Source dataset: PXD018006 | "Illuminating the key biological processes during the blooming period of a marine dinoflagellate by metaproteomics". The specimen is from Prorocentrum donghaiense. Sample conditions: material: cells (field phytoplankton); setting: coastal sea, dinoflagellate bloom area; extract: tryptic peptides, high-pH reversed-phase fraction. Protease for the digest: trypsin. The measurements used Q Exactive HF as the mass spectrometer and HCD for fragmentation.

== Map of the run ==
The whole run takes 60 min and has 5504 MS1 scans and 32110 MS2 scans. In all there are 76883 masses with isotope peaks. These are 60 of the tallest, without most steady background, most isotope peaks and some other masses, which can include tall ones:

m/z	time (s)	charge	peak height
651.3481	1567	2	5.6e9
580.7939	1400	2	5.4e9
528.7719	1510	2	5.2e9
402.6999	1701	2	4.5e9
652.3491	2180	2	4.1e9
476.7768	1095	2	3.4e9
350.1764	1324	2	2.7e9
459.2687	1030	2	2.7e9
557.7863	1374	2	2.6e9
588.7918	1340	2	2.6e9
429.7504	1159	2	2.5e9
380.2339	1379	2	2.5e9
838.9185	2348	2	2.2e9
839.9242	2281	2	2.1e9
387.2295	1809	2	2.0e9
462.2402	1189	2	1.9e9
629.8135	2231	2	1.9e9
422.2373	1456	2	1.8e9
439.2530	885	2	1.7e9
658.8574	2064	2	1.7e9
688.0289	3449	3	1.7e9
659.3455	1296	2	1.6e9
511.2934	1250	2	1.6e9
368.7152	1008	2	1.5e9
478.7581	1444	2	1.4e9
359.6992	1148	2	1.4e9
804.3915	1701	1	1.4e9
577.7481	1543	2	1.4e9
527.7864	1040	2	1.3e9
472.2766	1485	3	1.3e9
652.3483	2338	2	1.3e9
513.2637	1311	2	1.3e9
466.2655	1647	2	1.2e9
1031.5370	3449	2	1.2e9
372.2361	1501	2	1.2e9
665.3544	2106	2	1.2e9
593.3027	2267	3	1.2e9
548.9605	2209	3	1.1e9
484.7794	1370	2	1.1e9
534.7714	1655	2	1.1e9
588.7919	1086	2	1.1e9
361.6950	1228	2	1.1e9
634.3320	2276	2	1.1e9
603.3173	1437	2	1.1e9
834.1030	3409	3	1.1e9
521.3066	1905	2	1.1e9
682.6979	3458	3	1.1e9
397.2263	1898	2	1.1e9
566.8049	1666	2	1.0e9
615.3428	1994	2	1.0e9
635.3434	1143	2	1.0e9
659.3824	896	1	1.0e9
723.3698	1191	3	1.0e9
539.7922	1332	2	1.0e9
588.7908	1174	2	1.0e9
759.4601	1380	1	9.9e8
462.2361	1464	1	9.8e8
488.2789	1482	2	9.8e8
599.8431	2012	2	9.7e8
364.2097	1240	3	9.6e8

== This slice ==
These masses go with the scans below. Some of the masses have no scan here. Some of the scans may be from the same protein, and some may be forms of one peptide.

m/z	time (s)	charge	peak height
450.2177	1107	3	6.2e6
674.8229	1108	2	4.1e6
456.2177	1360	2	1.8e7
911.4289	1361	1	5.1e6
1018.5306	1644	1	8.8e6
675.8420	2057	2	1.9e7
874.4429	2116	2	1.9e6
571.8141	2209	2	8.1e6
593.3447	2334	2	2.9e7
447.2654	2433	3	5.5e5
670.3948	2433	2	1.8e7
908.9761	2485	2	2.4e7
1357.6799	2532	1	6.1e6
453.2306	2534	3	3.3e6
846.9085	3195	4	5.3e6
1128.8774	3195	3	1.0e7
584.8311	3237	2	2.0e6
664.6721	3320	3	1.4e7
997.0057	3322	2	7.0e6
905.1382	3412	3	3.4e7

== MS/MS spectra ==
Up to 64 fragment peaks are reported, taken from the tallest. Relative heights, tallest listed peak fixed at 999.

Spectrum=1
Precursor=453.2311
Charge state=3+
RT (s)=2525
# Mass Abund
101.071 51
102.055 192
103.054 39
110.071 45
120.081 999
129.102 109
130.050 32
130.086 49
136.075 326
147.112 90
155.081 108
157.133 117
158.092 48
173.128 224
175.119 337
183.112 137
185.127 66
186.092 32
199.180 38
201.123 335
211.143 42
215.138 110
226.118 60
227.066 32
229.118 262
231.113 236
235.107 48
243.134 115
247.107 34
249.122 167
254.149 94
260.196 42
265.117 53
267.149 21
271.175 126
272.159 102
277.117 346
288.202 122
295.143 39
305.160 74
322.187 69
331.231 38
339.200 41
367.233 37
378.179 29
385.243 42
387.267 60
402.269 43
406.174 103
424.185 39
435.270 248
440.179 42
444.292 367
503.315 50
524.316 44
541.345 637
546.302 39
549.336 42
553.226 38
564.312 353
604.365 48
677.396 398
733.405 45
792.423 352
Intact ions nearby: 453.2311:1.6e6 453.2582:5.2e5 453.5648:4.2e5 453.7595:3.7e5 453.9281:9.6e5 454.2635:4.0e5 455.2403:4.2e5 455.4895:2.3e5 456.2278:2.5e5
Ion assignments:
m/z 175.119: y1 +R
m/z 288.202: y2 +L
m/z 387.267: y3 +V
m/z 444.292: y4 +G
m/z 541.345: y5 +P
m/z 271.175: y5^2
m/z 277.117: b2 +EF
m/z 424.185: b3 +F
m/z 553.226: b4 +E
m/z 158.092: y1-NH3
m/z 524.316: y5-NH3
m/z 406.174: b3-H2O
m/z 102.055: a1
m/z 249.122: a2
m/z 155.081: internal PG
m/z 247.107: internal YT-H2O
m/z 254.149: internal PGV
m/z 265.117: internal YT
m/z 267.149: internal FF-CO
m/z 295.143: internal FF
m/z 367.233: internal PGVL
m/z 440.179: internal FEY
m/z 120.081: imm(F)
m/z 136.075: imm(Y)
Match: EFFEYTPGVLR, confident
Source protein: FAD/NAD(P)-binding domain-containing protein (PCOR1329_LOCUS43370, A0ABN9TXZ2, Prorocentrum cordatum)

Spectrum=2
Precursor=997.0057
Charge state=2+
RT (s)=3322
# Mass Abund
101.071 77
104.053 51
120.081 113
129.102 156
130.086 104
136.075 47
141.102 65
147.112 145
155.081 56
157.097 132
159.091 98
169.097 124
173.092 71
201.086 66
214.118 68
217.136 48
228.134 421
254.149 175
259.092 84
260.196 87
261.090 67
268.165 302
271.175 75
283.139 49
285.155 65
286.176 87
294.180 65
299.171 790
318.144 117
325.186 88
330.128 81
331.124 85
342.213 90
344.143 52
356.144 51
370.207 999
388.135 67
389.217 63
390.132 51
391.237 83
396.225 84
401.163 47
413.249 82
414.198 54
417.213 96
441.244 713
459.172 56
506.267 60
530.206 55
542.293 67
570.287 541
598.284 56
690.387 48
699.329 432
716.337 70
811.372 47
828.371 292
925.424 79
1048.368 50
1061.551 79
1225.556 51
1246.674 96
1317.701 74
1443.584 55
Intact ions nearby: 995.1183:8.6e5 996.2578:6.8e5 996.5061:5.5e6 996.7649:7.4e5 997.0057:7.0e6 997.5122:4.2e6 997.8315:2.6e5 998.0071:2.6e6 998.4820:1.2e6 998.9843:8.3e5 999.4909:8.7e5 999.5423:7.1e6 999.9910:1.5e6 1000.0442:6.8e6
Ion assignments:
m/z 147.112: y1 +K
m/z 260.196: y2 +L
m/z 391.237: y3 +M
m/z 506.267: y4 +D
m/z 690.387: y6 +AL
m/z 1061.551: y9 +LEE
m/z 1246.674: y11 +GK
m/z 1317.701: y12 +A
m/z 173.092: b2 +AT
m/z 286.176: b3 +I
m/z 417.213: b4 +M
m/z 129.102: y1-H2O
m/z 130.086: y1-NH3
m/z 155.081: b2-H2O
m/z 268.165: b3-H2O
m/z 104.053: imm(M)
Match: ATIMEEAGKLEEALDMLK picked at isotope +1, confident
Source protein: N-alpha-acetyltransferase 15, NatA auxiliary subunit (PCOR1329_LOCUS39965, A0ABN9TKL8, Prorocentrum cordatum)

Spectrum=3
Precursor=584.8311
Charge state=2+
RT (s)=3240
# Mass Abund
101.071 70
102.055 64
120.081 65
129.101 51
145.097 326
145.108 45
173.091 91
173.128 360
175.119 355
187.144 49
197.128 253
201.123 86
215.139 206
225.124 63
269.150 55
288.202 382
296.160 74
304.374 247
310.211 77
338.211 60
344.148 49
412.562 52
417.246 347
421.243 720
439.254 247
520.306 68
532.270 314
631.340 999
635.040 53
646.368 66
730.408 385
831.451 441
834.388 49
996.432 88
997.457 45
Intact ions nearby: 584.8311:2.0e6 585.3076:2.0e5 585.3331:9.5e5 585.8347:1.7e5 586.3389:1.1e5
Ion assignments:
m/z 175.119: y1 +R
m/z 288.202: y2 +L
m/z 417.246: y3 +E
m/z 532.270: y4 +D
m/z 631.340: y5 +V
m/z 730.408: y6 +V
m/z 831.451: y7 +T
m/z 225.124: b2 +[Gln->pyro-Glu]-QL
m/z 338.211: b3 +I
m/z 439.254: b4 +T
m/z 421.243: b4-H2O
m/z 197.128: a2
m/z 310.211: a3
m/z 173.128: internal TV-CO
m/z 187.144: internal IT-CO
m/z 201.123: internal TV
m/z 215.139: internal IT
m/z 101.071: imm(Q)
m/z 102.055: imm(E)
Match: [Gln->pyro-Glu]-QLITVVDELR, confident
Source protein: Dynamin-type G domain-containing protein (PCOR1329_LOCUS18076, A0ABN9R958, Prorocentrum cordatum)

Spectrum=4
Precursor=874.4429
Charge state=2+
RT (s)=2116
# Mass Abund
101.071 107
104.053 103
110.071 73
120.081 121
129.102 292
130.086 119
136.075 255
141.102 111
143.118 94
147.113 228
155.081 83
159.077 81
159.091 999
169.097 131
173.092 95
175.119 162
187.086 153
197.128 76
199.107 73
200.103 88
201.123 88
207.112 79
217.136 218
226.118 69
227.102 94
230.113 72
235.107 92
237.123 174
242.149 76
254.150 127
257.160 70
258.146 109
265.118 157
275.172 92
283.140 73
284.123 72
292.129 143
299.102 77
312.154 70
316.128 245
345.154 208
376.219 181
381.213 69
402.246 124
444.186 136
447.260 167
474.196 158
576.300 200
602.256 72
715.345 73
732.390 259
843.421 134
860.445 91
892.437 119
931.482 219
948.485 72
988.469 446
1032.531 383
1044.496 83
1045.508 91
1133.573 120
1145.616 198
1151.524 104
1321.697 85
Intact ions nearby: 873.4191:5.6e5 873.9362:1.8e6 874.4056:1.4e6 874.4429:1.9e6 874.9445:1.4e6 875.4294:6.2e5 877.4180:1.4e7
Ion assignments:
m/z 147.113: y1 +K
m/z 275.172: y2 +Q
m/z 376.219: y3 +T
m/z 447.260: y4 +A
m/z 576.300: y5 +E
m/z 732.390: y7 +GV
m/z 860.445: y8 +Q
m/z 931.482: y9 +A
m/z 1032.531: y10 +T
m/z 1145.616: y11 +L
m/z 159.077: b2 +SA
m/z 345.154: b3 +W
m/z 474.196: b4 +E
m/z 602.256: b5 +Q
m/z 715.345: b6 +L
m/z 129.102: y1-H2O
m/z 130.086: y1-NH3
m/z 257.160: y2-H2O
m/z 258.146: y2-NH3
m/z 843.421: y8-NH3
m/z 155.081: internal TA-H2O
m/z 173.092: internal TA
m/z 200.103: internal AQ
m/z 230.113: internal TQ
m/z 242.149: internal QL
m/z 316.128: internal WE
m/z 444.186: internal WEQ
m/z 101.071: imm(Q)
m/z 159.091: imm(W)
Match: SAWEQLTAQGVEATQK picked at isotope +1, confident
Source protein: Uncharacterized protein (PCOR1329_LOCUS73688, A0ABN9X5P8, Prorocentrum cordatum)

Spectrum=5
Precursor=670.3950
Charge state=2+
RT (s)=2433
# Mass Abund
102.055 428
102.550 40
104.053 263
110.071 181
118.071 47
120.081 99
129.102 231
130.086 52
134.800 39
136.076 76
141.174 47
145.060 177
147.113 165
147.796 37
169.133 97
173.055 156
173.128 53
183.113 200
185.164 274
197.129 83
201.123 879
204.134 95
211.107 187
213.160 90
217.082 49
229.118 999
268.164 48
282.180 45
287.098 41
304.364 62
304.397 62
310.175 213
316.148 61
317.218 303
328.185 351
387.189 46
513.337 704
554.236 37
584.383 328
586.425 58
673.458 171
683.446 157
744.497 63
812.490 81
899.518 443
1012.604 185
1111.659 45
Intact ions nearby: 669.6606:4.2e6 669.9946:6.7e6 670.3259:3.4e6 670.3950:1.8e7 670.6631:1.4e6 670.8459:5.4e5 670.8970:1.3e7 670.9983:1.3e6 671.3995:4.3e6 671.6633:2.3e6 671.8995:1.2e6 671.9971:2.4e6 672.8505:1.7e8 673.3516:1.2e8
Ion assignments:
m/z 147.113: y1 +K
m/z 204.134: y2 +G
m/z 513.337: y5 +PLV
m/z 584.383: y6 +A
m/z 683.446: y7 +V
m/z 812.490: y8 +E
m/z 899.518: y9 +S
m/z 1012.604: y10 +L
m/z 1111.659: y11 +V
m/z 229.118: b2 +EV
m/z 328.185: b3 +V
m/z 129.102: y1-H2O
m/z 130.086: y1-NH3
m/z 211.107: b2-H2O
m/z 310.175: b3-H2O
m/z 102.055: a1
m/z 201.123: a2
m/z 185.164: internal VL-CO
m/z 213.160: internal VL
m/z 217.082: internal SE
m/z 268.164: internal VAP
m/z 282.180: internal APL
m/z 316.148: internal SEV
m/z 387.189: internal SEVA
Match: EVVLSEVAPLVGK, confident
Source protein: N-alpha-acetyltransferase 15, NatA auxiliary subunit (PCOR1329_LOCUS39965, A0ABN9TKL8, Prorocentrum cordatum)

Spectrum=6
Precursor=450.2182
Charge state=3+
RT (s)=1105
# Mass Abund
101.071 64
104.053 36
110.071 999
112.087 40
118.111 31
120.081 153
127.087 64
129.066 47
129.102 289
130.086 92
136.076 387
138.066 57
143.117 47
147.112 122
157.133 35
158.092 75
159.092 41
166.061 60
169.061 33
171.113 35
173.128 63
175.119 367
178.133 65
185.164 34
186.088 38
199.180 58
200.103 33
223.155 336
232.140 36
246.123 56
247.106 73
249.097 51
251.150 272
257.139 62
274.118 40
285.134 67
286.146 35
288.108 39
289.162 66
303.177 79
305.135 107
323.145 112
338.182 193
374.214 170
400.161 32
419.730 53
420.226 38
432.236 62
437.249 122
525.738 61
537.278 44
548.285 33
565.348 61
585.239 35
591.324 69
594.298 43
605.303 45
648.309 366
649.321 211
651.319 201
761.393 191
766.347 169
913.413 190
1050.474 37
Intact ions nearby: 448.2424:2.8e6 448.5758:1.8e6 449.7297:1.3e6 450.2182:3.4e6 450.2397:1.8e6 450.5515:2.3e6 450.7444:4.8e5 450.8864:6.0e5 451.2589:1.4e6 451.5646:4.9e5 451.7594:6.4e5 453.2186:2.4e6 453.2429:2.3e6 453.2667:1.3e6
Ion assignments:
m/z 175.119: y1 +R
m/z 303.177: y2 +Q
m/z 374.214: y3 +A
m/z 537.278: y4 +Y
m/z 594.298: y5 +G
m/z 651.319: y6 +G
m/z 766.347: y7 +D
m/z 913.413: y8 +F
m/z 1050.474: y9 +H
m/z 525.738: y9^2
m/z 171.113: b2 +IG
m/z 158.092: y1-NH3
m/z 143.117: a2
m/z 186.088: internal GQ
m/z 200.103: internal AQ
m/z 257.139: internal HF-CO
m/z 285.134: internal HF
m/z 323.145: internal GQH
m/z 400.161: internal HFD
m/z 101.071: imm(Q)
m/z 110.071: imm(H)
m/z 112.087: imm(R-NH3)
m/z 120.081: imm(F)
m/z 136.076: imm(Y)
Match: IGQHFDGGYAQR, confident
Source protein: Enoyl reductase (ER) domain-containing protein (PCOR1329_LOCUS56890, A0ABN9VD42, Prorocentrum cordatum)

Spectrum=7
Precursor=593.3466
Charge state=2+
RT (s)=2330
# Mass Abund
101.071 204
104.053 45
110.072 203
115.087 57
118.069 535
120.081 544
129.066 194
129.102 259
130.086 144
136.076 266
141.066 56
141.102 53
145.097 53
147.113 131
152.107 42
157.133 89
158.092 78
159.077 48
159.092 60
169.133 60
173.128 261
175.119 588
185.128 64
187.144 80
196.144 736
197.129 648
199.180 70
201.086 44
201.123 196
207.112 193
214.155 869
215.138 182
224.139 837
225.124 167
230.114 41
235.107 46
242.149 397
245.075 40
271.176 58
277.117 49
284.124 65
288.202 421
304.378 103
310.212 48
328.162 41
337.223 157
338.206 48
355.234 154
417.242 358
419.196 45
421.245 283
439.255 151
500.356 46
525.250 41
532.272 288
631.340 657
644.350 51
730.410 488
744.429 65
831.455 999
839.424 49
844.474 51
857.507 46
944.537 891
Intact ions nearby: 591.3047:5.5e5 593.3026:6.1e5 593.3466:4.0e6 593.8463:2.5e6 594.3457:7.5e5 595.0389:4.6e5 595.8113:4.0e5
Relative to scan 3, the neutral mass is about 17.03 Da heavier. The peaks in common include scan 3's y1, y2, y3, y4, y5, y6 and y7. Shifted by that mass: that scan's b2 to 242.149, b3 to 355.234.
Ion assignments:
m/z 175.119: y1 +R
m/z 288.202: y2 +L
m/z 417.242: y3 +E
m/z 532.272: y4 +D
m/z 631.340: y5 +V
m/z 730.410: y6 +V
m/z 831.455: y7 +T
m/z 944.537: y8 +I
m/z 242.149: b2 +QL
m/z 355.234: b3 +I
m/z 158.092: y1-NH3
m/z 271.176: y2-NH3
m/z 224.139: b2-H2O
m/z 225.124: b2-NH3
m/z 337.223: b3-H2O
m/z 338.206: b3-NH3
m/z 439.255: b4-NH3
m/z 101.071: a1
m/z 214.155: a2
m/z 173.128: internal TV-CO
m/z 187.144: internal IT-CO
m/z 197.129: internal IT-H2O
m/z 201.123: internal TV
m/z 215.138: internal IT
m/z 245.075: internal DE
Match: QLITVVDELR, confident
Source protein: Dynamin-type G domain-containing protein (PCOR1329_LOCUS18076, A0ABN9R958, Prorocentrum cordatum)

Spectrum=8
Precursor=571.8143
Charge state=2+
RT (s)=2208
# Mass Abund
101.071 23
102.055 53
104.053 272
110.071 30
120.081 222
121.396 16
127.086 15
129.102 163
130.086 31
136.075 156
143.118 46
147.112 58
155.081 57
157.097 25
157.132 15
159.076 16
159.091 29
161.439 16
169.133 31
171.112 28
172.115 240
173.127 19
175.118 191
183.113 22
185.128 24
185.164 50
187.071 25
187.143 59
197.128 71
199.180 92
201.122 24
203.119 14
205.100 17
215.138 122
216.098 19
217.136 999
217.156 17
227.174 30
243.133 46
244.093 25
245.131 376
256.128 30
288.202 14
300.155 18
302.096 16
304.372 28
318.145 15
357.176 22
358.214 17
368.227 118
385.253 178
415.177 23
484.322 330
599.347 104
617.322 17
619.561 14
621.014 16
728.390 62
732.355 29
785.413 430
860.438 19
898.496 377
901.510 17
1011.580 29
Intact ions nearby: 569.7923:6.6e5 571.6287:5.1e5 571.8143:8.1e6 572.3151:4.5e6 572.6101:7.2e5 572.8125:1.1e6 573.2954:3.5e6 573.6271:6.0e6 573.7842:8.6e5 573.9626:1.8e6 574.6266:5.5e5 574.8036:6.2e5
Ion assignments:
m/z 175.118: y1 +R
m/z 288.202: y2 +L
m/z 385.253: y3 +P
m/z 484.322: y4 +V
m/z 599.347: y5 +D
m/z 728.390: y6 +E
m/z 785.413: y7 +G
m/z 898.496: y8 +L
m/z 1011.580: y9 +L
m/z 245.131: b2 +ML
m/z 358.214: b3 +L
m/z 368.227: y3-NH3
m/z 217.136: a2
m/z 143.118: internal LG-CO
m/z 159.076: internal GE-CO
m/z 169.133: internal VP-CO
m/z 171.112: internal LG
m/z 187.071: internal GE
m/z 197.128: internal VP
m/z 199.180: internal LL-CO
m/z 227.174: internal LL
m/z 300.155: internal LGE
m/z 302.096: internal GED
m/z 102.055: imm(E)
m/z 104.053: imm(M)
Match: MLLGEDVPLR, confident
Source protein: Dynamin-type G domain-containing protein (PCOR1329_LOCUS18076, A0ABN9R958, Prorocentrum cordatum)

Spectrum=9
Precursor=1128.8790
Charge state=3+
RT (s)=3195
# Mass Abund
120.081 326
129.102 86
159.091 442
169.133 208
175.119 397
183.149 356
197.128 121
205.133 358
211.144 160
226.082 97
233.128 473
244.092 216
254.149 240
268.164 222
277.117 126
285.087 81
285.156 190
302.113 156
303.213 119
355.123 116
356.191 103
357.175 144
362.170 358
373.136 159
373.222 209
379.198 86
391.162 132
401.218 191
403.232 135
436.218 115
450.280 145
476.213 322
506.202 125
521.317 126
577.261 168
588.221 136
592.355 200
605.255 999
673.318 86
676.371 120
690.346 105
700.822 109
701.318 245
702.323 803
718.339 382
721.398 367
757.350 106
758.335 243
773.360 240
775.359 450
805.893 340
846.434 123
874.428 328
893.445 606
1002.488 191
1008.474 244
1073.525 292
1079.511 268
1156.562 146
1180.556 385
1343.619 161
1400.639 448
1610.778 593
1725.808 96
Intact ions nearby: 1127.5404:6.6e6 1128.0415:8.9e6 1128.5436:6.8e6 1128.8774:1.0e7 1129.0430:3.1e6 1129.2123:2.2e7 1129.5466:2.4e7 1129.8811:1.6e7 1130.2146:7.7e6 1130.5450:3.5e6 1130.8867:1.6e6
Ion assignments:
m/z 175.119: y1 +R
m/z 303.213: y2 +K
m/z 450.280: y3 +F
m/z 521.317: y4 +A
m/z 592.355: y5 +A
m/z 721.398: y6 +E
m/z 893.445: y8 +GD
m/z 1008.474: y9 +D
m/z 1079.511: y10 +A
m/z 1180.556: y11 +T
m/z 1343.619: y12 +Y
m/z 1400.639: y13 +G
m/z 700.822: y13^2
m/z 1610.778: y15 +PI
m/z 805.893: y15^2
m/z 1725.808: y16 +D
m/z 1156.562: b11
m/z 244.092: internal ADG
m/z 268.164: internal PLG
m/z 285.156: internal GVQ
m/z 355.123: internal ENE-H2O
m/z 356.191: internal GVQA
m/z 357.175: internal NEL
m/z 373.136: internal ENE
m/z 391.162: internal FEN
m/z 506.202: internal GFWD
m/z 120.081: imm(F)
m/z 159.091: imm(W)
Match: AFENELGVQAPLGFWDPIGYTADGDEAAFKR, confident
Source protein: Uncharacterized protein (PCOR1329_LOCUS20002, A0ABN9RH50, Prorocentrum cordatum)

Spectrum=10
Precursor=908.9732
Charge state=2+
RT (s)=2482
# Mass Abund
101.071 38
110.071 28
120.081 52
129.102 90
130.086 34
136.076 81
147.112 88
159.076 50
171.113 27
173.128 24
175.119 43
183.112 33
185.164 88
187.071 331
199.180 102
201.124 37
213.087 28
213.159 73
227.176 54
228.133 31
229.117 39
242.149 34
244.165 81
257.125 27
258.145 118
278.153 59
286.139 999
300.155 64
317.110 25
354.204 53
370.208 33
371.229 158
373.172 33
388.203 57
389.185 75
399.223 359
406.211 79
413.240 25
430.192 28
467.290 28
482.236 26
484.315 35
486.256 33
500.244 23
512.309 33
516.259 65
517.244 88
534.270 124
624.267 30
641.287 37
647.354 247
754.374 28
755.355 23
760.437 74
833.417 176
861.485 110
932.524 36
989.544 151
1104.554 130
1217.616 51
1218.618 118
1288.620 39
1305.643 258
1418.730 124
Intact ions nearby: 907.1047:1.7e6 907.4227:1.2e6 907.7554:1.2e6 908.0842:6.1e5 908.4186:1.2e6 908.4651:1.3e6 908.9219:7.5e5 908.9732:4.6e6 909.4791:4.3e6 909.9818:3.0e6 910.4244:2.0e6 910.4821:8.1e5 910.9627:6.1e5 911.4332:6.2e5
Ion assignments:
m/z 175.119: y1 +R
m/z 833.417: y7
m/z 1217.616: y11
m/z 500.244: b7
m/z 482.236: b7-H2O
m/z 1218.618: y11 M+1
Match: GGVSAGAVLGVDPSTEMLR picked at isotope +1, possible
Source protein: Ubiquinone biosynthesis methyltransferase COQ5 (PCOR1329_LOCUS46334, A0ABN9U949, Prorocentrum cordatum), if the peptide is right

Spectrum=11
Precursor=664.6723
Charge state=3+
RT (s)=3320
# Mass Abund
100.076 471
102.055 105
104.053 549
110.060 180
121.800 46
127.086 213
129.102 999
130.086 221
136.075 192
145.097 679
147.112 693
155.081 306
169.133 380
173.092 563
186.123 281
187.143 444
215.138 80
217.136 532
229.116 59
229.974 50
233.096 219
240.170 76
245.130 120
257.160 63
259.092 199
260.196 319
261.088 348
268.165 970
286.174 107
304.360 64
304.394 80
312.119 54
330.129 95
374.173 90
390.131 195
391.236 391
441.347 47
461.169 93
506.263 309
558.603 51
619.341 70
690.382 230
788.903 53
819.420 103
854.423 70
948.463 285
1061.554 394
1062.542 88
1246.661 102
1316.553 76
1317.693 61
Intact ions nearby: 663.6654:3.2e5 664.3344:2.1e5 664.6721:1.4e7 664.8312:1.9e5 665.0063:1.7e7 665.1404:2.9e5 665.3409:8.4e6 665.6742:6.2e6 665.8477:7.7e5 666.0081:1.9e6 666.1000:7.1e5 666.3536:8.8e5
Ion assignments:
m/z 147.112: y1 +K
m/z 260.196: y2 +L
m/z 391.236: y3 +M
m/z 506.263: y4 +D
m/z 619.341: y5 +L
m/z 690.382: y6 +A
m/z 819.420: y7 +E
m/z 948.463: y8 +E
m/z 1061.554: y9 +L
m/z 1246.661: y11 +GK
m/z 1317.693: y12 +A
m/z 173.092: b2 +AT
m/z 286.174: b3 +I
m/z 129.102: y1-H2O
m/z 130.086: y1-NH3
m/z 155.081: b2-H2O
m/z 268.165: b3-H2O
m/z 145.097: a2
m/z 186.123: internal GK
m/z 187.143: internal TI-CO
m/z 215.138: internal TI
m/z 217.136: internal IM-CO
m/z 229.116: internal LD
m/z 233.096: internal ME-CO
m/z 245.130: internal IM
m/z 257.160: internal AGK
m/z 259.092: internal EE
m/z 261.088: internal ME
m/z 312.119: internal EEA-H2O
m/z 330.129: internal EEA
m/z 374.173: internal IME
m/z 390.131: internal MEE
m/z 461.169: internal MEEA
m/z 102.055: imm(E)
m/z 104.053: imm(M)
Match: ATIMEEAGKLEEALDMLK, confident
Source protein: N-alpha-acetyltransferase 15, NatA auxiliary subunit (PCOR1329_LOCUS39965, A0ABN9TKL8, Prorocentrum cordatum)

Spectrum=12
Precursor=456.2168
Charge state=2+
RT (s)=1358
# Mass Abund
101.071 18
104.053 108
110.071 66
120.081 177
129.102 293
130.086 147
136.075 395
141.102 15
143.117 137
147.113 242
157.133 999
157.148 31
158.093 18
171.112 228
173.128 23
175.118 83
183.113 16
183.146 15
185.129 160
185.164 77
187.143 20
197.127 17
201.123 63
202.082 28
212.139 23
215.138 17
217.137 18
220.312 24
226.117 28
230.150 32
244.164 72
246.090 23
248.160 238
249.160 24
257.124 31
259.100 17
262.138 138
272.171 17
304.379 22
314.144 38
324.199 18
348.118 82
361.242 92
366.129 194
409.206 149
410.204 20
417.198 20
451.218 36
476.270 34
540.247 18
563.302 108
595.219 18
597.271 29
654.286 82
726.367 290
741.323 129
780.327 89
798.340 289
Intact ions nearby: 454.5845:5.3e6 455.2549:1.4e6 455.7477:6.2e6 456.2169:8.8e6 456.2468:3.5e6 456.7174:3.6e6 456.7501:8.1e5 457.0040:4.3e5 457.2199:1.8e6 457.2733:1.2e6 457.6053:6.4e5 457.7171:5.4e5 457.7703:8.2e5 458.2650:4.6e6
Ion assignments:
m/z 147.113: y1 +K
m/z 262.138: y2 +D
m/z 409.206: y3 +F
m/z 540.247: y4 +M
m/z 597.271: y5 +G
m/z 654.286: y6 +G
m/z 741.323: y7 +S
m/z 798.340: y8 +G
m/z 171.112: b2 +LG
m/z 129.102: y1-H2O
m/z 130.086: y1-NH3
m/z 780.327: y8-H2O
m/z 143.117: a2
m/z 230.150: a3
m/z 202.082: internal GSG
m/z 246.090: internal GGM
m/z 104.053: imm(M)
m/z 120.081: imm(F)
Match: LGSGGMFDK, confident
Source protein: Ubiquinone biosynthesis methyltransferase COQ5 (PCOR1329_LOCUS46334, A0ABN9U949, Prorocentrum cordatum)

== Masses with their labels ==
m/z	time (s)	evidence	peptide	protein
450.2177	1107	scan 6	IGQHFDGGYAQR	Enoyl reductase (ER) domain-containing protein (A0ABN9VD42)
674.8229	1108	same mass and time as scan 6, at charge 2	IGQHFDGGYAQR	Enoyl reductase (ER) domain-containing protein (A0ABN9VD42)
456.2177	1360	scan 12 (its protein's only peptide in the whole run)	LGSGGMFDK	Ubiquinone biosynthesis methyltransferase COQ5 (A0ABN9U949) (rests on one peptide)
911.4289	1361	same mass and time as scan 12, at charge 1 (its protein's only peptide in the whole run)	LGSGGMFDK	Ubiquinone biosynthesis methyltransferase COQ5 (A0ABN9U949) (rests on one peptide)
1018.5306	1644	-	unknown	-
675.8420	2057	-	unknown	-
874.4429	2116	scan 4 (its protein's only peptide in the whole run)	SAWEQLTAQGVEATQK picked at isotope +1	Uncharacterized protein (A0ABN9X5P8) (rests on one peptide)
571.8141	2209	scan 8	MLLGEDVPLR	Dynamin-type G domain-containing protein (A0ABN9R958)
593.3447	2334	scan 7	QLITVVDELR	Dynamin-type G domain-containing protein (A0ABN9R958)
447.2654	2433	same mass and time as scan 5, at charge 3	EVVLSEVAPLVGK	N-alpha-acetyltransferase 15, NatA auxiliary subunit (A0ABN9TKL8)
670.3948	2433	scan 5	EVVLSEVAPLVGK	N-alpha-acetyltransferase 15, NatA auxiliary subunit (A0ABN9TKL8)
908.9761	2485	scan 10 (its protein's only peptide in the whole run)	GGVSAGAVLGVDPSTEMLR picked at isotope +1 (uncertain)	Ubiquinone biosynthesis methyltransferase COQ5 (A0ABN9U949), if the peptide is right (rests on one peptide)
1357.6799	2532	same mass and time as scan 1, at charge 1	EFFEYTPGVLR	FAD/NAD(P)-binding domain-containing protein (A0ABN9TXZ2)
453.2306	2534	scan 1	EFFEYTPGVLR	FAD/NAD(P)-binding domain-containing protein (A0ABN9TXZ2)
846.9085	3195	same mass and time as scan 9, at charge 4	AFENELGVQAPLGFWDPIGYTADGDEAAFKR	Uncharacterized protein (A0ABN9RH50)
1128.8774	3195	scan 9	AFENELGVQAPLGFWDPIGYTADGDEAAFKR	Uncharacterized protein (A0ABN9RH50)
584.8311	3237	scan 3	[Gln->pyro-Glu]-QLITVVDELR	Dynamin-type G domain-containing protein (A0ABN9R958)
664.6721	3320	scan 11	ATIMEEAGKLEEALDMLK	N-alpha-acetyltransferase 15, NatA auxiliary subunit (A0ABN9TKL8)
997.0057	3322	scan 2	ATIMEEAGKLEEALDMLK picked at isotope +1	N-alpha-acetyltransferase 15, NatA auxiliary subunit (A0ABN9TKL8)
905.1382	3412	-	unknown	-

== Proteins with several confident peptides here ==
- Scans 2, 5 and 11: 2 peptides of N-alpha-acetyltransferase 15, NatA auxiliary subunit (PCOR1329_LOCUS39965, A0ABN9TKL8, Prorocentrum cordatum). These scans cover residues 192-209 and 870-882 of its 1011 residues.
- Scans 3, 7 and 8: 2 peptides of Dynamin-type G domain-containing protein (PCOR1329_LOCUS18076, A0ABN9R958, Prorocentrum cordatum). These scans cover residues 10-19 and 227-236 of its 405 residues.